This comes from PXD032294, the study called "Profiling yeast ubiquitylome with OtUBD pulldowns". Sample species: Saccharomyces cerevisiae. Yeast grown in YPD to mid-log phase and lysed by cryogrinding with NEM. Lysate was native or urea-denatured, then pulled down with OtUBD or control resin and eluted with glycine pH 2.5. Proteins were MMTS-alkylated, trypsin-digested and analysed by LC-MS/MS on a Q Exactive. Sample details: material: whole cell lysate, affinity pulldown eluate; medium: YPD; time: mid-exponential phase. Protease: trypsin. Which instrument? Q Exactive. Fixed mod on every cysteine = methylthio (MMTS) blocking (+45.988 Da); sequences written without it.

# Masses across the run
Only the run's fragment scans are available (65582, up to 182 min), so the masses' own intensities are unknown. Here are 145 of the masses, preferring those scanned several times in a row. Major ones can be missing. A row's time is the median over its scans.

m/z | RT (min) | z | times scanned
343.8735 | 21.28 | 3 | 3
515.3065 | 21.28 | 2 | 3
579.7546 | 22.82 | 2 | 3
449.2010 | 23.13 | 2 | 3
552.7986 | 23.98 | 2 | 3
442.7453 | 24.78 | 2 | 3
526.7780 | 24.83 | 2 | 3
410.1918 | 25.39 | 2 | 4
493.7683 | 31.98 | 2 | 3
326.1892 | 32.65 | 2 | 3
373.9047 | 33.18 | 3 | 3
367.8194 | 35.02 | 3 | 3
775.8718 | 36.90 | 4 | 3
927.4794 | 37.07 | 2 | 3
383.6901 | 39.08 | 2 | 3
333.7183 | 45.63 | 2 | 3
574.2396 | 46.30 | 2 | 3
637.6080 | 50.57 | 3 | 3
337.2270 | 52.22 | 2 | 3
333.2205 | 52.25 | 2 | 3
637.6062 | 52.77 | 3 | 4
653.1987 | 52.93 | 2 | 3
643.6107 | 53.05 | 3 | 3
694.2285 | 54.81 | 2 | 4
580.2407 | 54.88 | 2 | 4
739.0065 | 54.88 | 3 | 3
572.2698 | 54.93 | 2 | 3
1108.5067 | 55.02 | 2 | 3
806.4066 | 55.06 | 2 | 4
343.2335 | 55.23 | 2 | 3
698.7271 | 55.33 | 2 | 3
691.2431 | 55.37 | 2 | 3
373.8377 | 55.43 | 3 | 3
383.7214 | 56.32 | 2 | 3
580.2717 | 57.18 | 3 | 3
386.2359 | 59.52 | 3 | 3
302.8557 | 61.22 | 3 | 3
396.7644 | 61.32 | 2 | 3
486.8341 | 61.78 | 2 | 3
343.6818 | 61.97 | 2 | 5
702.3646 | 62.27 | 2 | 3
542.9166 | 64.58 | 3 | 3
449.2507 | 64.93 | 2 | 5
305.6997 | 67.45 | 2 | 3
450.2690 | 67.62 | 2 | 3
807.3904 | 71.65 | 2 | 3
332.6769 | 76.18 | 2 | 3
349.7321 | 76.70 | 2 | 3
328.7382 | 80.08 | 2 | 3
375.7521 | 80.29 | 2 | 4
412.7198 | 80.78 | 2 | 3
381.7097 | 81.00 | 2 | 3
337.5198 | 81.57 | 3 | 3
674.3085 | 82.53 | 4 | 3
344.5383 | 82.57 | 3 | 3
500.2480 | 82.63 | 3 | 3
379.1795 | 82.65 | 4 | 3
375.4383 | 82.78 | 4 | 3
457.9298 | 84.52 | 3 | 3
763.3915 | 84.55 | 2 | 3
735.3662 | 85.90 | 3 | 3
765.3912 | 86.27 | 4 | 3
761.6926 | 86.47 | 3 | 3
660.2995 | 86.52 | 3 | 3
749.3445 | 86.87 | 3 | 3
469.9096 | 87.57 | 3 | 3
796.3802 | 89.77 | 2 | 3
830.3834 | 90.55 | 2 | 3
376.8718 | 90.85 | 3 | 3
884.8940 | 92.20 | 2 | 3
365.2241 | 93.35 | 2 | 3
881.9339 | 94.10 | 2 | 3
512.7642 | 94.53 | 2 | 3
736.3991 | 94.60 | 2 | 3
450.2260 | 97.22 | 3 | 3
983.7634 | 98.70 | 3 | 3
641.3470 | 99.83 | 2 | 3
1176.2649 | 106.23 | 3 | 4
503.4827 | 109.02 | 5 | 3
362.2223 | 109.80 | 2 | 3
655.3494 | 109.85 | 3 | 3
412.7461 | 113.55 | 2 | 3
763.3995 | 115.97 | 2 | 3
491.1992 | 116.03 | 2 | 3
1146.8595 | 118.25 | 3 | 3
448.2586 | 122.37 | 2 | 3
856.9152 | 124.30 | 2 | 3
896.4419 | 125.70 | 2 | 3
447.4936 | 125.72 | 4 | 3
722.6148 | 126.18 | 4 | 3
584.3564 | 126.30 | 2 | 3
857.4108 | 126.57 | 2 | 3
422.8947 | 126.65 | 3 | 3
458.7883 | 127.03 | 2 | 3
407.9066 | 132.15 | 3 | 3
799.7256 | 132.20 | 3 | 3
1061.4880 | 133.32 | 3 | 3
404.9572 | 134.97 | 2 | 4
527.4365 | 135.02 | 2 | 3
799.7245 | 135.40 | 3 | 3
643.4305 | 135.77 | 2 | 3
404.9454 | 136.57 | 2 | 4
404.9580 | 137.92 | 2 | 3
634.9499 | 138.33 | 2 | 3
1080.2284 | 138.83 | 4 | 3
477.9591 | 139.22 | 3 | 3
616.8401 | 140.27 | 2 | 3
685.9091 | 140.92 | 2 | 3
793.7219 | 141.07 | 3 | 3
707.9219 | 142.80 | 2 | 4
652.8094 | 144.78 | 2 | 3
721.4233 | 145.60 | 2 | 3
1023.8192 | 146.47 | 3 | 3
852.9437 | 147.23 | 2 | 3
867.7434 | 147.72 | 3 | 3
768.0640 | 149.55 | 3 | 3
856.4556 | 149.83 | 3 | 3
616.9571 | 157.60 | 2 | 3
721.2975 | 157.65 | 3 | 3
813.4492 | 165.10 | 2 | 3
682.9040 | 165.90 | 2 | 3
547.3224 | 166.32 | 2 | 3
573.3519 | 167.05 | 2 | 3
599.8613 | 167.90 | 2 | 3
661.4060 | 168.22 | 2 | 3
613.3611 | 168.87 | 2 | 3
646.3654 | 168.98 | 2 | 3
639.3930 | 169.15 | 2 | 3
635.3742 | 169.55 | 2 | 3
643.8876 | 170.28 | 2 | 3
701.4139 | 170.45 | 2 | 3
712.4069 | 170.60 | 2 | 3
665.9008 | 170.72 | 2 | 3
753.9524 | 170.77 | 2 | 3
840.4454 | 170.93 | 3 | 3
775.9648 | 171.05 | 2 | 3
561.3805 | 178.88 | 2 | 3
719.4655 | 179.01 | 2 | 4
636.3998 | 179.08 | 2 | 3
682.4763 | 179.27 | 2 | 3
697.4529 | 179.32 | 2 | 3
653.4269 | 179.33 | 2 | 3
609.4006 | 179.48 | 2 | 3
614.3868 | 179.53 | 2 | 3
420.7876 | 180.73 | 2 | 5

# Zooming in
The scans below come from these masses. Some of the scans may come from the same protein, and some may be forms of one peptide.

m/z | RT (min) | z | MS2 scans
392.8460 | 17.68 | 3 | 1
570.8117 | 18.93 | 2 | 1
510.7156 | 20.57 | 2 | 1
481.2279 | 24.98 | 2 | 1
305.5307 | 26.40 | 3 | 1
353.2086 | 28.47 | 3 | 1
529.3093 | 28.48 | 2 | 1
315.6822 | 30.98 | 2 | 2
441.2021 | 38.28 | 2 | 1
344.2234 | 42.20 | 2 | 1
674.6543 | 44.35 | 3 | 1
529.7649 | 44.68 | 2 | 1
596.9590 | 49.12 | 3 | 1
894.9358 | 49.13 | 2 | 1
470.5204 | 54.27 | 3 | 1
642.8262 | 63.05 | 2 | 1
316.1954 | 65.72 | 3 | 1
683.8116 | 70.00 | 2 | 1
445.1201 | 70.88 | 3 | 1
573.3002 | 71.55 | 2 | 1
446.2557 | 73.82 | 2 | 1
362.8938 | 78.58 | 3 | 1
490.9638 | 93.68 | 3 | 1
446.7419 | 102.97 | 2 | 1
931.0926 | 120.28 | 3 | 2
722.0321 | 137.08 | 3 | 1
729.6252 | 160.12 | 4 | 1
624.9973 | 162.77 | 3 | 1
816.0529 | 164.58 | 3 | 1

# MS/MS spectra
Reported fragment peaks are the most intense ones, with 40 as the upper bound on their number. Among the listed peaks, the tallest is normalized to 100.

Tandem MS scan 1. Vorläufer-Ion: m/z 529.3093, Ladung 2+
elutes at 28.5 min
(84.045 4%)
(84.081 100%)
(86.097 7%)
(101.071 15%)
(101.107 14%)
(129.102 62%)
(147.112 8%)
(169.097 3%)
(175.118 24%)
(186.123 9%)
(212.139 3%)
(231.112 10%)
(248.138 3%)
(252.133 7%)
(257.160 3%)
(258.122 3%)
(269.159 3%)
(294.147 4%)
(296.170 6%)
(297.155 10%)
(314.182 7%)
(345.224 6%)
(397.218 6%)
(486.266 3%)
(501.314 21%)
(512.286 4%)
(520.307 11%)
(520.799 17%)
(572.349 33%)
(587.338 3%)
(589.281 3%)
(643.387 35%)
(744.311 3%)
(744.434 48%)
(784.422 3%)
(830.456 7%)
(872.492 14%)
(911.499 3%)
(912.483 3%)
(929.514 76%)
Peptide call: KGQTAAGVAVR
Probability correct: 0.99
Annotated peaks: {"y1": 175.118, "y3": 345.224, "y5": 501.314, "y6": 572.349, "y7": 643.387, "y8": 744.434, "y9": 872.492, "y10": 929.514, "b2": 186.123, "b3": 314.182, "b5": 486.266, "b9": 784.422, "y2-NH3": 257.160, "y10-H2O": 911.499, "y10-NH3": 912.483, "b2-NH3": 169.097, "b3-H2O": 296.170, "b3-NH3": 297.155, "b4-H2O": 397.218, "a1": 101.107, "precursor-H2O(2+)": 520.307, "precursor-NH3(2+)": 520.799, "immonium Q-NH3": 84.045, "immonium K-NH3": 84.081, "immonium Q": 101.071}

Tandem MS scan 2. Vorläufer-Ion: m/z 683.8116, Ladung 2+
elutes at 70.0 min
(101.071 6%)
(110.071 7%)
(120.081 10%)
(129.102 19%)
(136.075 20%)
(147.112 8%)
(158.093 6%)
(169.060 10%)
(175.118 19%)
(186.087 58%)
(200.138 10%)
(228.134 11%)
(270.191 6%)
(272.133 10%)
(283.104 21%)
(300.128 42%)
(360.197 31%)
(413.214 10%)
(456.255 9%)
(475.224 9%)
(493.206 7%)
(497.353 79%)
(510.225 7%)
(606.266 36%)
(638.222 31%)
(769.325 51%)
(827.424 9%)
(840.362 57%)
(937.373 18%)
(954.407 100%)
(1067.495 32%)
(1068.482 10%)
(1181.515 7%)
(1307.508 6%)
Peptide call: ANNLNAYMDANR
Probability correct: 0.99
Annotated peaks: {"y1": 175.118, "y3": 360.197, "y4": 475.224, "y5": 606.266, "y6": 769.325, "y7": 840.362, "y8": 954.407, "y9": 1067.495, "b2": 186.087, "b3": 300.128, "b4": 413.214, "y8-NH3": 937.373, "b2-NH3": 169.060, "b3-NH3": 283.104, "b5-NH3": 510.225, "a2": 158.093, "a3": 272.133, "int. NL-CO": 200.138, "int. NL": 228.134, "immonium Y": 136.075}

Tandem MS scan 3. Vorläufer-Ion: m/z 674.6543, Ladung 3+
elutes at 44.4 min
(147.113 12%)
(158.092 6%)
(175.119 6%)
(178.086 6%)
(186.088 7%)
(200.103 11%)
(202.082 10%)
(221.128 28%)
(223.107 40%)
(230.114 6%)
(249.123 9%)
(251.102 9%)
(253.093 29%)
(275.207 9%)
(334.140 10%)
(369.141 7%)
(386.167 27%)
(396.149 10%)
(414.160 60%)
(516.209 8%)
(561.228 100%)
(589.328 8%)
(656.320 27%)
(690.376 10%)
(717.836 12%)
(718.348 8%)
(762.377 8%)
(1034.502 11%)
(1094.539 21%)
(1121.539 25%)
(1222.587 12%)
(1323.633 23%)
Peptide call: YSTFAQTTSSEQTGQEKK selected as M+1
Probability correct: 0.99
Annotated peaks: {"y1": 147.113, "y2": 275.207, "y5": 589.328, "y6": 690.376, "y9": 1034.502, "y10": 1121.539, "y11": 1222.587, "y12": 1323.633, "b2": 251.102, "y13-NH3(2+)": 717.836, "b3-H2O": 334.140, "a2": 223.107}

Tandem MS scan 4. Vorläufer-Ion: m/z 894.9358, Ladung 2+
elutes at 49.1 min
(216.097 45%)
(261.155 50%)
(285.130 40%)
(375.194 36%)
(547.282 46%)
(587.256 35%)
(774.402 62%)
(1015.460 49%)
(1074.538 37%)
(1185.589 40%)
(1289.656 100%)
Peptide call: SQFHSQSNVLNTANNK
Probability correct: 0.99
Annotated peaks: {"y2": 261.155, "y3": 375.194, "y5": 547.282, "y7": 774.402, "y10": 1074.538, "y12": 1289.656, "b2": 216.097, "b5": 587.256, "b9": 1015.460, "y11-NH3": 1185.589}

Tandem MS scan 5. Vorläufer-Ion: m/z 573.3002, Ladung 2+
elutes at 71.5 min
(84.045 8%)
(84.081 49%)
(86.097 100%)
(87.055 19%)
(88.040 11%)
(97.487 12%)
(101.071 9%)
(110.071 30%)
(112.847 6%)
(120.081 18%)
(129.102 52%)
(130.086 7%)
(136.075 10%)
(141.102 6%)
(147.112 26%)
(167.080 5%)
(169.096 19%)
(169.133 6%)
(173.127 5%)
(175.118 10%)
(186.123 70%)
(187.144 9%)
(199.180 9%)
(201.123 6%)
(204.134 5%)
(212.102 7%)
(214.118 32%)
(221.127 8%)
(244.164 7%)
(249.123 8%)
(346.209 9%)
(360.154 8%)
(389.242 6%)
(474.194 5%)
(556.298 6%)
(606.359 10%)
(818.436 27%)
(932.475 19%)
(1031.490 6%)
Peptide call: NVNPDFIAQK
Probability correct: 0.99
Annotated peaks: {"y1": 147.112, "y3": 346.209, "y5": 606.359, "y7": 818.436, "y8": 932.475, "b2": 214.118, "y1-H2O": 129.102, "y1-NH3": 130.086, "a1": 87.055, "a2": 186.123, "int. NP": 212.102, "int. PDF": 360.154, "int. NPDF": 474.194, "immonium Q-NH3": 84.045, "immonium K-NH3": 84.081, "immonium L/I": 86.097, "immonium D": 88.040, "immonium Q": 101.071, "immonium F": 120.081}

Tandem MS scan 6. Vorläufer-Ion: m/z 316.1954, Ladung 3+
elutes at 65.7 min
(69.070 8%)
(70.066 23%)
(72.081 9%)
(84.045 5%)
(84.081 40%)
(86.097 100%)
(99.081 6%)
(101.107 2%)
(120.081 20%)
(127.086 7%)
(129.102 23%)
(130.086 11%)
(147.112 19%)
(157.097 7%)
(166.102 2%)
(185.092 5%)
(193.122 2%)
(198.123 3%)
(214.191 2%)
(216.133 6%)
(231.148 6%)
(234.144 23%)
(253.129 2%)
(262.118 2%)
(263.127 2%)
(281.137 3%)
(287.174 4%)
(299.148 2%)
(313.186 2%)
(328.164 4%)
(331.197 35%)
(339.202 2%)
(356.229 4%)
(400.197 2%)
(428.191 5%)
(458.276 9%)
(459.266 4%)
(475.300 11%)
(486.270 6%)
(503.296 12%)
Peptide call: KINFIPSK
Probability correct: 0.99
Annotated peaks: {"y1": 147.112, "y2": 234.144, "y3": 331.197, "y3(2+)": 166.102, "b3": 356.229, "b4": 503.296, "y1-H2O": 129.102, "y1-NH3": 130.086, "y2-H2O": 216.133, "y3-H2O": 313.186, "y3-H2O(2+)": 157.097, "y5-H2O(2+)": 287.174, "b3-NH3": 339.202, "b4-NH3": 486.270, "a1": 101.107, "a2": 214.191, "a4": 475.300, "int. PS": 185.092, "int. NF": 262.118, "immonium P": 70.066, "immonium K-NH3": 84.081, "immonium L/I": 86.097, "immonium F": 120.081}

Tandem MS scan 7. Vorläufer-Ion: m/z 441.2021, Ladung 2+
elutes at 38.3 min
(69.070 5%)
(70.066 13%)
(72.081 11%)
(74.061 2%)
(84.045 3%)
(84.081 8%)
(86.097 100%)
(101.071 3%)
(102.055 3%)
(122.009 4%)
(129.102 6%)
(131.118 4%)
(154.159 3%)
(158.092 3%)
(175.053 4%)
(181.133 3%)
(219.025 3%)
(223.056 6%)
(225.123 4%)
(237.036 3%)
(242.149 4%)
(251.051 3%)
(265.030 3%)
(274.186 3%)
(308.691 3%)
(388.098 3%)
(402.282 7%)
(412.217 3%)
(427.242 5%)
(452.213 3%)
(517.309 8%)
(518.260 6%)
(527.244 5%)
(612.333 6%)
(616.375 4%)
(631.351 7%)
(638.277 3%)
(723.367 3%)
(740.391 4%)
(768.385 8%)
Peptide call: TCLTNQR
Probability correct: 0.90
Annotated peaks: {"y4": 518.260, "y5": 631.351, "b2": 251.051, "y1-NH3": 158.092, "a1": 74.061, "a2": 223.056, "immonium Q-NH3": 84.045, "immonium L/I": 86.097, "immonium Q": 101.071}

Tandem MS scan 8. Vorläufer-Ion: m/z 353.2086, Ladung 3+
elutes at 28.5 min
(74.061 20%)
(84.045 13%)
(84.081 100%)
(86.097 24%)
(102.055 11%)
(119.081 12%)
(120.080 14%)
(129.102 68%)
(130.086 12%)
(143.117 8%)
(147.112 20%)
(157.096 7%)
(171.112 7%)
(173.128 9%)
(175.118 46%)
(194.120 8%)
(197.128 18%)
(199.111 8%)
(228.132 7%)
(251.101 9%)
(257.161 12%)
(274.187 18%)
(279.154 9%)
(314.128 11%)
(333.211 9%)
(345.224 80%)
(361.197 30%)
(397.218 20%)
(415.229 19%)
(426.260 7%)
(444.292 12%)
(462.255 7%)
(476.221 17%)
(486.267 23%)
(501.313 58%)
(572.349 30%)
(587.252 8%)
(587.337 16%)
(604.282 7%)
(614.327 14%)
The same neutral mass as scan 1, at another charge and at about the same time. Shared peaks include scan 1's b5, y1, y3, y5 and y6.
Peptide call: KGQTAAGVAVR
Probability correct: 0.99
Annotated peaks: {"y1": 175.118, "y2": 274.187, "y3": 345.224, "y4": 444.292, "y5": 501.313, "y6": 572.349, "b4": 415.229, "b5": 486.267, "b6(2+)": 279.154, "b7": 614.327, "y2-NH3": 257.161, "b4-H2O": 397.218, "b4-H2O(2+)": 199.111, "int. GV-CO": 129.102, "int. VA-CO": 143.117, "int. GV": 157.096, "int. VA": 171.112, "int. AGV": 228.132, "immonium T": 74.061, "immonium Q-NH3": 84.045, "immonium K-NH3": 84.081}

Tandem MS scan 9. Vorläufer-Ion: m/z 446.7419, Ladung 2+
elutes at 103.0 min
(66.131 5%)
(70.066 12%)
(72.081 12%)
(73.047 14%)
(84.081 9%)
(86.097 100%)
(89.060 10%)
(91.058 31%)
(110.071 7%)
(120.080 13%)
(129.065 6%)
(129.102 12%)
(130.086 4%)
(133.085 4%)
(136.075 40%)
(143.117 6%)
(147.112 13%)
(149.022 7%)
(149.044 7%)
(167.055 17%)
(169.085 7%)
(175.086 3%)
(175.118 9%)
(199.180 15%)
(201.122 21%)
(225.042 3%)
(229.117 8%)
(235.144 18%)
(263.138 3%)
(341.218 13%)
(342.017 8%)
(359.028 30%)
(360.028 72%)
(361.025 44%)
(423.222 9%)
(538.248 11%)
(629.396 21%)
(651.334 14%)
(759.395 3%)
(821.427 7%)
Peptide call: AGLLDFEK
Probability correct: 0.99
Annotated peaks: {"y1": 147.112, "y3": 423.222, "y4": 538.248, "y5": 651.334, "b2": 129.065, "y1-H2O": 129.102, "y1-NH3": 130.086, "immonium K-NH3": 84.081, "immonium L/I": 86.097, "immonium F": 120.080}

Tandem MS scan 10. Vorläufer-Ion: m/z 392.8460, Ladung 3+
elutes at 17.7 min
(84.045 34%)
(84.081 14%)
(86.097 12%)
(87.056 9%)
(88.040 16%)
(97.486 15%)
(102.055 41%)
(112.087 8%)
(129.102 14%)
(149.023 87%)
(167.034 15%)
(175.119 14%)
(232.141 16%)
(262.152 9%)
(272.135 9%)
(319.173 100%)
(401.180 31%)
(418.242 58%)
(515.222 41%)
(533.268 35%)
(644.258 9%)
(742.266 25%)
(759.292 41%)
Peptide call: RDENEDVSGR
Probability correct: 0.99
Annotated peaks: {"y1": 175.119, "y2": 232.141, "y3": 319.173, "y4": 418.242, "y5": 533.268, "b2": 272.135, "b3": 401.180, "b4": 515.222, "b5": 644.258, "b6": 759.292, "b6-NH3": 742.266, "immonium E-H2O": 84.045, "immonium N": 87.056, "immonium D": 88.040, "immonium E": 102.055, "immonium R-NH3": 112.087}

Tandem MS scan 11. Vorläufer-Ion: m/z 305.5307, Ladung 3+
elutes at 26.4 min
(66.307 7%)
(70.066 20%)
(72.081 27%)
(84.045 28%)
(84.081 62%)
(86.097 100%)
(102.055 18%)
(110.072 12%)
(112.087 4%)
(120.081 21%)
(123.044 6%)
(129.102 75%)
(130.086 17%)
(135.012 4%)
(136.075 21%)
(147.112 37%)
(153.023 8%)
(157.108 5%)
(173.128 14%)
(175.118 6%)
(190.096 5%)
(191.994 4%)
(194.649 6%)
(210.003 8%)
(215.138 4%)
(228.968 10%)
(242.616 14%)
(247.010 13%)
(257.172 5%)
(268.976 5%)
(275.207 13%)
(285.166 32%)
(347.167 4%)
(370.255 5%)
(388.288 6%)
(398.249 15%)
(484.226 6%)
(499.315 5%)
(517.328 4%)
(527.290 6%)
Peptide call: RQLELKK
Probability correct: 0.95
Annotated peaks: {"y1": 147.112, "y2": 275.207, "y3": 388.288, "y3(2+)": 194.649, "y4": 517.328, "b2": 285.166, "b3": 398.249, "b4": 527.290, "y1-H2O": 129.102, "y1-NH3": 130.086, "a2": 257.172, "a3": 370.255, "immonium E-H2O": 84.045, "immonium K-NH3": 84.081, "immonium L/I": 86.097, "immonium E": 102.055, "immonium R-NH3": 112.087}

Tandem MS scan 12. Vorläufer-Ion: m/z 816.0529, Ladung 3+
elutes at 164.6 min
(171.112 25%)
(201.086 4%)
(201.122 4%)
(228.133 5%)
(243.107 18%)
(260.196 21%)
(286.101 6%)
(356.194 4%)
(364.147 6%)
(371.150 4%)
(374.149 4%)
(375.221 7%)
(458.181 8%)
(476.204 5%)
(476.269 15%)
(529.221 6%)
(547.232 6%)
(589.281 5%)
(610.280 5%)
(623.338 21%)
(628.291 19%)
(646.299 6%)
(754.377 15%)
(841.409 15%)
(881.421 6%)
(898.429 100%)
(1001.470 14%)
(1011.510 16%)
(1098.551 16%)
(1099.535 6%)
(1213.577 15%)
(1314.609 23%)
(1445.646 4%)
Peptide call: AVSDSSVINQMTDSLGSMFTDIK
Probability correct: 0.99
Annotated peaks: {"y2": 260.196, "y3": 375.221, "y4": 476.269, "y5": 623.338, "y6": 754.377, "y7": 841.409, "y8": 898.429, "y9": 1011.510, "y10": 1098.551, "y11": 1213.577, "y12": 1314.609, "y13": 1445.646, "b2": 171.112, "b6": 547.232, "b7": 646.299, "b10": 1001.470, "b6-H2O": 529.221, "b7-H2O": 628.291, "int. SL": 201.122, "int. IN": 228.133, "int. NQ": 243.107, "int. FTD": 364.147, "int. NQM": 374.149}

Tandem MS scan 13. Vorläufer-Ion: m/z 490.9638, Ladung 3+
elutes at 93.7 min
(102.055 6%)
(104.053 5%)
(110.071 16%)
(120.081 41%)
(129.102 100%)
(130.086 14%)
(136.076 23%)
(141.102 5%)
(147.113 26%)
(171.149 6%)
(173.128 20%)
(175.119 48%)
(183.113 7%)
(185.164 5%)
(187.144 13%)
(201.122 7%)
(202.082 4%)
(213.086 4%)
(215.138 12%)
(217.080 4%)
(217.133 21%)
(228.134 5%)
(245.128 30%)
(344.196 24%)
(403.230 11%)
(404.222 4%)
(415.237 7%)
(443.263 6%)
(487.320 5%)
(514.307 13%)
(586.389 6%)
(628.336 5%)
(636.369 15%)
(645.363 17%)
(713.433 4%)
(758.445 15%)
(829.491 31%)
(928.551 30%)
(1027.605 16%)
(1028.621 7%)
Peptide call: KAPFVVALNKIDR
Probability correct: 0.99
Annotated peaks: {"y1": 175.119, "y3": 403.230, "y5": 645.363, "y6": 758.445, "y7": 829.491, "y7(2+)": 415.237, "y8": 928.551, "y9": 1027.605, "y9(2+)": 514.307, "y11(2+)": 636.369, "b7": 713.433, "y5-NH3": 628.336, "b2-NH3": 183.113, "int. PFV": 344.196, "int. PFVV": 443.263, "immonium F": 120.081}

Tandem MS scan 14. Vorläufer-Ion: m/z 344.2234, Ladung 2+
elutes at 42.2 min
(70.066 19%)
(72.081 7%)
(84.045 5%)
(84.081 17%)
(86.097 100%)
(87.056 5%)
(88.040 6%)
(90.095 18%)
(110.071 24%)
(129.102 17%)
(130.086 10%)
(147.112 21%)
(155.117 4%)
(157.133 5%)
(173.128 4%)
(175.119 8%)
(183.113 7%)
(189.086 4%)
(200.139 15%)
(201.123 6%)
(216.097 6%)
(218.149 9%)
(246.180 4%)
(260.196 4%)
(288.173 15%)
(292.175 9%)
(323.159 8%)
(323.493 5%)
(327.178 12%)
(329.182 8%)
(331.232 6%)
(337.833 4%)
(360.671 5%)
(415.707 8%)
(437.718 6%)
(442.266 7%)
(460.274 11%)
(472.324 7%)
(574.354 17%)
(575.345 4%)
Peptide call: LSGVIAK
Probability correct: 0.90
Also possible: LGVSAIK - 0.05
More than one sequence is compatible with the scan.
Annotated peaks, assuming the first: {"y1": 147.112, "y2": 218.149, "y3": 331.232, "y6": 574.354, "b2": 201.123, "y1-H2O": 129.102, "y1-NH3": 130.086, "y2-H2O": 200.139, "b2-H2O": 183.113, "a2": 173.128, "immonium V": 72.081, "immonium K-NH3": 84.081, "immonium L/I": 86.097}

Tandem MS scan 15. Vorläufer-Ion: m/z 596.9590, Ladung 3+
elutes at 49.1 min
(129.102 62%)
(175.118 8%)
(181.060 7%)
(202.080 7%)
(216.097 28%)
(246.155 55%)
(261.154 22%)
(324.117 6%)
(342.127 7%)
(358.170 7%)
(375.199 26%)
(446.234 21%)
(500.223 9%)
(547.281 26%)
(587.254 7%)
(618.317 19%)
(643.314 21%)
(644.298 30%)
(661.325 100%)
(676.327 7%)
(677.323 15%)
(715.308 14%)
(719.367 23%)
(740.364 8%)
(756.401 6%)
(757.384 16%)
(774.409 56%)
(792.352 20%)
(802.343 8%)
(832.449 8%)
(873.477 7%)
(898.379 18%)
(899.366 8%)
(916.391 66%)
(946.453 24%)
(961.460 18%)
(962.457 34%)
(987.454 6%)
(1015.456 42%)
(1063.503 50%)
The same neutral mass as scan 4, in a different charge state and at about the same time. The peaks in common include scan 4's b2, b5, b9, y2, y3, y5 and y7.
Peptide call: SQFHSQSNVLNTANNK
Probability correct: 0.99
Annotated peaks: {"y2": 261.154, "y3": 375.199, "y4": 446.234, "y5": 547.281, "y6": 661.325, "y7": 774.409, "y8": 873.477, "b2": 216.097, "b4": 500.223, "b5": 587.254, "b6": 715.308, "b7": 802.343, "b8": 916.391, "b9": 1015.456, "y1-H2O": 129.102, "y3-NH3": 358.170, "y6-H2O": 643.314, "y6-NH3": 644.298, "y7-H2O": 756.401, "y7-NH3": 757.384, "b8-H2O": 898.379, "b8-NH3": 899.366, "a9": 987.454, "int. SN": 202.080}

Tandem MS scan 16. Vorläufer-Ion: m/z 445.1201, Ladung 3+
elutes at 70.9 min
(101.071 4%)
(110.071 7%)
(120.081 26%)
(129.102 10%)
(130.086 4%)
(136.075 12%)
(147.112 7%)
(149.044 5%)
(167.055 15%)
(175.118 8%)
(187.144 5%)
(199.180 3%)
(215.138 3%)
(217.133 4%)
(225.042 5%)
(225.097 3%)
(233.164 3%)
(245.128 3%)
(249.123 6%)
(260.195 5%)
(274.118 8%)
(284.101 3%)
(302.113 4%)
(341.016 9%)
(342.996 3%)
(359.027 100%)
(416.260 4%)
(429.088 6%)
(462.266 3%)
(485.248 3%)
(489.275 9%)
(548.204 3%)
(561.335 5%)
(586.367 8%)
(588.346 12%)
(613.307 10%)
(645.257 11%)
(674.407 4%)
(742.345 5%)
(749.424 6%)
Peptide call: unassigned

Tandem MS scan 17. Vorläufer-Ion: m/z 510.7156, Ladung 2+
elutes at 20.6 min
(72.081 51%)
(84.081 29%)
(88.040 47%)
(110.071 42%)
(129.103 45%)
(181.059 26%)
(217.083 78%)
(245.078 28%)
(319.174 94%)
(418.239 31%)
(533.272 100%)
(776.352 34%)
Against scan 10, this peptide measures about 156.10 Da lighter. Recurring here: that scan's y3, y4 and y5. Shifted by that mass: that scan's b3 to 245.078 (b2 here).
Peptide call: DENEDVSGR
Probability correct: 0.99
Annotated peaks: {"y3": 319.174, "y4": 418.239, "y5": 533.272, "y7": 776.352, "b2": 245.078, "a1": 88.040, "a2": 217.083, "immonium V": 72.081}

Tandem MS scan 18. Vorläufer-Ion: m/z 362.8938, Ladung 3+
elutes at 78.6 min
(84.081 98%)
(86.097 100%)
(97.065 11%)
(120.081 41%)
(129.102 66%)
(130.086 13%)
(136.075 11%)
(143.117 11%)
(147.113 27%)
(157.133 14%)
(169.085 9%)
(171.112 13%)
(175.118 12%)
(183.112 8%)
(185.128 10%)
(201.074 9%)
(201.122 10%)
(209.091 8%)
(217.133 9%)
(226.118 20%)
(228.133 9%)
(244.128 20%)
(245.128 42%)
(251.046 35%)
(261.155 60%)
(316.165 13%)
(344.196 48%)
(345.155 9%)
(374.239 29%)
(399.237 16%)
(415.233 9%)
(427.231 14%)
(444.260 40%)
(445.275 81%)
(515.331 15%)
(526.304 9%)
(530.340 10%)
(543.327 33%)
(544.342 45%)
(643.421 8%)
Compared with scan 13, the neutral mass is about 384.21 Da lighter. Moved by the same mass: that scan's y5 to 261.155 (y2 here), y6 to 374.239 (y3 here), y7 to 445.275 (y4 here), y8 to 544.342 (y5 here).
Peptide call: KAPFVVALNK
Probability correct: 0.99
Annotated peaks: {"y1": 147.113, "y2": 261.155, "y3": 374.239, "y4": 445.275, "y5": 544.342, "b4": 444.260, "b5": 543.327, "y1-H2O": 129.102, "y1-NH3": 130.086, "y2-NH3": 244.128, "b2-NH3": 183.112, "b4-NH3": 427.231, "b5-NH3": 526.304, "a5": 515.331, "int. VA-CO": 143.117, "int. AL-CO": 157.133, "int. VA": 171.112, "int. AL": 185.128, "int. PF-CO": 217.133, "int. LN": 228.133, "int. PF": 245.128, "int. APF": 316.165, "int. PFV": 344.196, "int. APFV": 415.233, "immonium K-NH3": 84.081, "immonium L/I": 86.097, "immonium F": 120.081}

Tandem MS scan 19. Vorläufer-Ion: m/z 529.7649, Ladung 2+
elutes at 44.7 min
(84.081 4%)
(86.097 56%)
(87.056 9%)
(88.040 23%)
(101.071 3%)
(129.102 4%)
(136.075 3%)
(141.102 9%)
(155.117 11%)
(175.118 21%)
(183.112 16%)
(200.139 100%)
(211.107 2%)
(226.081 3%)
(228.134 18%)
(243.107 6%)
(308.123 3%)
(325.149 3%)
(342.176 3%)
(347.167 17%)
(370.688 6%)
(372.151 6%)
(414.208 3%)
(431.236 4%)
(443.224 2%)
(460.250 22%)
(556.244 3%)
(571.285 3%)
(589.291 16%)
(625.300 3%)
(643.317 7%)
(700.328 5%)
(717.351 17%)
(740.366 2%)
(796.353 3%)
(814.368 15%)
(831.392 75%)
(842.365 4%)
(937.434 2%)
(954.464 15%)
Peptide call: NINQEIGDR
Probability correct: 0.99
Annotated peaks: {"y1": 175.118, "y3": 347.167, "y4": 460.250, "y5": 589.291, "y6": 717.351, "y7": 831.392, "b2": 228.134, "b3": 342.176, "y4-NH3": 443.224, "y5-H2O": 571.285, "y6-NH3": 700.328, "y7-NH3": 814.368, "b2-NH3": 211.107, "b3-NH3": 325.149, "a1": 87.056, "a2": 200.139, "int. NQ": 243.107, "int. NQE": 372.151, "immonium L/I": 86.097, "immonium D": 88.040, "immonium Q": 101.071}

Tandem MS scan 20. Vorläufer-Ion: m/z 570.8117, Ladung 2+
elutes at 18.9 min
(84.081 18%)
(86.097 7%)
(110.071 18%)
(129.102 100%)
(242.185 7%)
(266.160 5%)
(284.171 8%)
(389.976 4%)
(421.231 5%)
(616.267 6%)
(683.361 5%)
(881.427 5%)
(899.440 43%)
Peptide call: LKSEYVHHK
Probability correct: 0.99
Annotated peaks: {"y2": 284.171, "y3": 421.231, "y5": 683.361, "y7": 899.440, "b2": 242.185, "y1-H2O": 129.102, "y2-H2O": 266.160, "y7-H2O": 881.427, "immonium K-NH3": 84.081, "immonium L/I": 86.097, "immonium H": 110.071}

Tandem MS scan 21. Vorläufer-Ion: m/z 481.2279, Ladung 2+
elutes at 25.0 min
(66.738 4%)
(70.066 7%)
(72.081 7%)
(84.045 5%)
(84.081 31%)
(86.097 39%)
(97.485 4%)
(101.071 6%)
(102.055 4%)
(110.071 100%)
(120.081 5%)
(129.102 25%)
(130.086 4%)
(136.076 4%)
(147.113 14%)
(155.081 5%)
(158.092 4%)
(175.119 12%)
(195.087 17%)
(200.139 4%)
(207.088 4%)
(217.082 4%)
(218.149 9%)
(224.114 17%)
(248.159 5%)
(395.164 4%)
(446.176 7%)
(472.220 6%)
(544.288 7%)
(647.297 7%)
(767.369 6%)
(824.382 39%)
Peptide call: HGNTEFTR
Probability correct: 0.90
Annotated peaks: {"y1": 175.119, "y6": 767.369, "y7": 824.382, "b2": 195.087, "y1-NH3": 158.092, "precursor-H2O(2+)": 472.220, "immonium E-H2O": 84.045, "immonium E": 102.055, "immonium H": 110.071, "immonium F": 120.081}

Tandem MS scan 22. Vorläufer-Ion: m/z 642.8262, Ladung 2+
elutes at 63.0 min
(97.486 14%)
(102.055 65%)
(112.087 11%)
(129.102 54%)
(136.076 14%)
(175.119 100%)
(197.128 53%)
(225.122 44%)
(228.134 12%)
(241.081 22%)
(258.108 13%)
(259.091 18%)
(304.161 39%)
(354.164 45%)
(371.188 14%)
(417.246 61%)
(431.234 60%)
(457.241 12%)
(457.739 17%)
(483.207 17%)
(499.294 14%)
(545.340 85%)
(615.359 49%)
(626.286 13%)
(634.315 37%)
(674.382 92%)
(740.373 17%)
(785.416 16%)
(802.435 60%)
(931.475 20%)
Peptide call: [Gln->pyro-Glu]-QLEEQEKLER
Probability correct: 0.99
Annotated peaks: {"y1": 175.119, "y2": 304.161, "y3": 417.246, "y4": 545.340, "y5": 674.382, "y6": 802.435, "y7": 931.475, "b2": 225.122, "b3": 354.164, "b4": 483.207, "y6-NH3": 785.416, "y7-H2O(2+)": 457.241, "y7-NH3(2+)": 457.739, "a2": 197.128, "precursor-NH3(2+)": 634.315, "int. EE-H2O": 241.081, "int. EQ": 258.108, "int. EE": 259.091, "immonium E": 102.055, "immonium R-NH3": 112.087}

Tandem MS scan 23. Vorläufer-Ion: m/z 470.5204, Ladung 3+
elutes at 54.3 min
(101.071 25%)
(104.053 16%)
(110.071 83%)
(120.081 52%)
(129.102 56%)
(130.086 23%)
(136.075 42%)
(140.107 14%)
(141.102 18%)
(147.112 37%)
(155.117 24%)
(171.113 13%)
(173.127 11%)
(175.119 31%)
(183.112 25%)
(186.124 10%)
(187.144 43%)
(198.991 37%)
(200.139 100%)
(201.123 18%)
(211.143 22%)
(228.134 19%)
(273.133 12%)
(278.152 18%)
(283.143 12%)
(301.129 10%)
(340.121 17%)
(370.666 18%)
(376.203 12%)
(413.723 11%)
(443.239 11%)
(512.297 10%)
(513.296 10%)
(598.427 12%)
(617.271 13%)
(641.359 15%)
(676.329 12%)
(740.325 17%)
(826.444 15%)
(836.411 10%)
Peptide call: unassigned

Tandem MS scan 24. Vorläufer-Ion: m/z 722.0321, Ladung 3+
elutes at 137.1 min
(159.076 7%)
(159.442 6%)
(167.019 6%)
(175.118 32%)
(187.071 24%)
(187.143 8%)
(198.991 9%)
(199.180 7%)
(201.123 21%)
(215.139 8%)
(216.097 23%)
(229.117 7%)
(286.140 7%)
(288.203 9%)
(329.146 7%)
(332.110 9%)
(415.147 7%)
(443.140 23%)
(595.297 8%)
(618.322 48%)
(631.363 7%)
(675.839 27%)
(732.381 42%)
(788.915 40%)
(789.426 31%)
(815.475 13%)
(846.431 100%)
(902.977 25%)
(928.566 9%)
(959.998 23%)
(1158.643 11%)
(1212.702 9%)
Peptide call: GSTNIDILDLEELREYQR
Probability correct: 0.90
Annotated peaks: {"y1": 175.118, "y9(2+)": 618.322, "y10(2+)": 675.839, "y11(2+)": 732.381, "y12(2+)": 788.915, "y13(2+)": 846.431, "y14(2+)": 902.977, "y15(2+)": 959.998, "int. ID-CO": 201.123, "int. TN": 216.097, "int. ID": 229.117}

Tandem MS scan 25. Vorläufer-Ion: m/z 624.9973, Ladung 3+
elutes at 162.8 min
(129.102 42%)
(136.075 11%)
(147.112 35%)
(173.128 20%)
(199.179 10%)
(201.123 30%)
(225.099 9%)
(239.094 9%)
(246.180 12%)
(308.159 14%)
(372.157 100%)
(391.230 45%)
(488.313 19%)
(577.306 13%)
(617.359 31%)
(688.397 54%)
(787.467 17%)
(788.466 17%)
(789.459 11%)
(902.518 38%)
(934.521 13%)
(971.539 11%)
Peptide call: [Gln->pyro-Glu]-QLM[Oxidation]YLSHVEATILEVK
Probability correct: 0.90
Annotated peaks: {"y1": 147.112, "y2": 246.180, "y8": 902.518, "b3": 372.157, "y1-H2O": 129.102, "b3-CH4SO": 308.159, "immonium Y": 136.075}

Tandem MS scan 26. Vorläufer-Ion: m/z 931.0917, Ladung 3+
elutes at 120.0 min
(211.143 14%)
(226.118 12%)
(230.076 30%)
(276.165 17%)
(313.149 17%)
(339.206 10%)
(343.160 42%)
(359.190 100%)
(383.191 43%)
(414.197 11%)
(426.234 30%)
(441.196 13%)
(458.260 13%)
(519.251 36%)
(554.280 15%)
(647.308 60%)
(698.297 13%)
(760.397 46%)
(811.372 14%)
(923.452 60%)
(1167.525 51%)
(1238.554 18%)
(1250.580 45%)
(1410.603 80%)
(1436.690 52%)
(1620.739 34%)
Peptide call: NDIANSTTDAPAPIGDADEYIQNETR
Probability correct: 0.90
Annotated peaks: {"y2": 276.165, "y4": 519.251, "y5": 647.308, "y6": 760.397, "y7": 923.452, "y9": 1167.525, "y10": 1238.554, "y12": 1410.603, "y14": 1620.739, "b2": 230.076, "b3": 343.160, "b4": 414.197, "int. PI": 211.143, "int. PIGD": 383.191}
Another precursor seems to contribute: SPQLSVSDNIAEYVPDK (2+), giving b3 313.149, y3 359.190, b4 426.234, y4 458.260, y11 1250.580, y13 1436.690

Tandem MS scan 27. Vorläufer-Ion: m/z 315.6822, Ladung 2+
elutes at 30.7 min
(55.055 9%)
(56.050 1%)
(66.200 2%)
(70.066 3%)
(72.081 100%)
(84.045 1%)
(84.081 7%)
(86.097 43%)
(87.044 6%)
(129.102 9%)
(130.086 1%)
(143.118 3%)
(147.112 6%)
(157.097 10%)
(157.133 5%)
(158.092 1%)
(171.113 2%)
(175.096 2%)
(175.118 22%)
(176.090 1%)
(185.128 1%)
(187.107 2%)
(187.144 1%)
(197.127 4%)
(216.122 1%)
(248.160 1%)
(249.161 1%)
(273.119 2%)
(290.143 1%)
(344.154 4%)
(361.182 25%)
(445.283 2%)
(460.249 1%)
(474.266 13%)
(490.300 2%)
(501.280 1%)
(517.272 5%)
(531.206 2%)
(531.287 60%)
Peptide call: no peptide assigned

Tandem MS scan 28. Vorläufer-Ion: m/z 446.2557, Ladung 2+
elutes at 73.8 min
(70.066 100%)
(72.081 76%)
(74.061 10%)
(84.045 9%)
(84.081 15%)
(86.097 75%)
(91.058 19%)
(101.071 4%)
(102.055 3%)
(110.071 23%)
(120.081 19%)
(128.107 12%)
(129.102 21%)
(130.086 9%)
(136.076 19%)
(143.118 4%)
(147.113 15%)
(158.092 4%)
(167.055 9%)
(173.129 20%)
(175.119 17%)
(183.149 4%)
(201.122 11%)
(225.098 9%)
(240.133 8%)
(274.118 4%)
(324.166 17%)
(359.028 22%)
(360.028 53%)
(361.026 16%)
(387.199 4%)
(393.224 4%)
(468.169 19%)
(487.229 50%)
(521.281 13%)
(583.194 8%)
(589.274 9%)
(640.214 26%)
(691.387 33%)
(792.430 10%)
Peptide call: VTGLQAFR
Probability correct: 0.99
Annotated peaks: {"y1": 175.119, "y3": 393.224, "y4": 521.281, "y6": 691.387, "y7": 792.430, "b2": 201.122, "y1-NH3": 158.092, "b3-H2O": 240.133, "a2": 173.129, "immonium V": 72.081, "immonium T": 74.061, "immonium Q-NH3": 84.045, "immonium L/I": 86.097, "immonium Q": 101.071, "immonium F": 120.081}

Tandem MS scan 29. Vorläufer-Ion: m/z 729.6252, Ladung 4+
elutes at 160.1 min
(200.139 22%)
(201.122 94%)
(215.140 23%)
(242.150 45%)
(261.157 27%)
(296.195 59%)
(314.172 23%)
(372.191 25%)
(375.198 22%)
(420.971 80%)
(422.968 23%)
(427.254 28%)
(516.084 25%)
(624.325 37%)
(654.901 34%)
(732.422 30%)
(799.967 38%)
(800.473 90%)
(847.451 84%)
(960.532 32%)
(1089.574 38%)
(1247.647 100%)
Peptide call: LSILEALKDYEETYGTELDQETVKK
Probability correct: 0.90
Annotated peaks: {"y6": 732.422, "y7": 847.451, "y8": 960.532, "y9": 1089.574, "y11": 1247.647, "y11(2+)": 624.325, "b2": 201.122, "b3-H2O": 296.195, "int. LEA": 314.172, "int. ILEA": 427.254}

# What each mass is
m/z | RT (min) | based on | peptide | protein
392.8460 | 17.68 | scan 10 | RDENEDVSGR | TLG1
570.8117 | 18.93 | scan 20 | LKSEYVHHK | FUN12
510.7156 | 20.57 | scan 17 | DENEDVSGR | TLG1
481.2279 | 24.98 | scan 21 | HGNTEFTR | CLF1
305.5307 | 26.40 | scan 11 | RQLELKK | FUN12 (or a close relative)
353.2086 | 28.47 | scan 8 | KGQTAAGVAVR | FUN12
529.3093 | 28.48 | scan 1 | KGQTAAGVAVR | FUN12
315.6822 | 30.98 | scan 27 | unknown | -
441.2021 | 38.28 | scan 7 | TCLTNQR | NCE103
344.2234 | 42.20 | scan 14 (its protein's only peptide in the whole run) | LSGVIAK | KKQ8 (rests on one peptide)
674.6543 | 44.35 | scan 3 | YSTFAQTTSSEQTGQEKK selected as M+1 | GOS1
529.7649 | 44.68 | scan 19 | NINQEIGDR | SFT1
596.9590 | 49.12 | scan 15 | SQFHSQSNVLNTANNK | GOS1
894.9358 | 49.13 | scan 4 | SQFHSQSNVLNTANNK | GOS1
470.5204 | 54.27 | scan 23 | unknown | -
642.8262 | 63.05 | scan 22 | [Gln->pyro-Glu]-QLEEQEKLER | FUN12
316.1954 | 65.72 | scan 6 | KINFIPSK | GCD1
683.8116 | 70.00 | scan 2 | ANNLNAYMDANR | GCD1
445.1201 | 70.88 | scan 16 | unknown | -
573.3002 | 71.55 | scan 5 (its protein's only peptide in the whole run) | NVNPDFIAQK | TSC11 (rests on one peptide)
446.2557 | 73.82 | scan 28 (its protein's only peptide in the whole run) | VTGLQAFR | YMR102C (rests on one peptide)
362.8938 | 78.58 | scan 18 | KAPFVVALNK | FUN12
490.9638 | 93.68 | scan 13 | KAPFVVALNKIDR | FUN12
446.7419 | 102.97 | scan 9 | AGLLDFEK | CLF1
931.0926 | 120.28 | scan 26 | NDIANSTTDAPAPIGDADEYIQNETR | GOS1
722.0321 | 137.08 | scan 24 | GSTNIDILDLEELREYQR | CLF1
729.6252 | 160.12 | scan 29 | LSILEALKDYEETYGTELDQETVKK | CLF1
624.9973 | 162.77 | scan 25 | [Gln->pyro-Glu]-QLM[Oxidation]YLSHVEATILEVK | FUN12
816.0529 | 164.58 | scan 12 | AVSDSSVINQMTDSLGSMFTDIK | SFT1

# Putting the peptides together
- Scans 1, 8, 11, 13, 18, 20, 22 and 25: 7 peptides of Eukaryotic translation initiation factor 5B (FUN12, P39730). These scans cover residues 175-191, 522-534, 623-638, 689-697 and 932-942 of its 1002 residues. 1 of the peptides could also come from a close relative.
- Scans 2 and 6: 2 peptides of Translation initiation factor eIF2B subunit gamma (GCD1, P09032). These scans cover residues 140-147 and 395-406 of its 578 residues.
- Scans 3, 4, 15 and 26: 3 peptides of Golgi SNAP receptor complex member 1 (GOS1, P38736). These scans cover residues 28-45, 118-143 and 164-179 of its 223 residues.
- Scans 9, 21, 24 and 29: 4 peptides of Pre-mRNA-splicing factor CLF1 (CLF1, Q12309). These scans cover residues 31-48, 212-219, 282-289 and 612-636 of its 687 residues.
- Scans 10 and 17: 2 peptides of t-SNARE affecting a late Golgi compartment protein 1 (TLG1, Q03322). These scans cover residues 64-73 of its 224 residues.
- Scans 12 and 19: 2 peptides of Protein transport protein SFT1 (SFT1, P43682). These scans cover residues 29-60 of its 97 residues.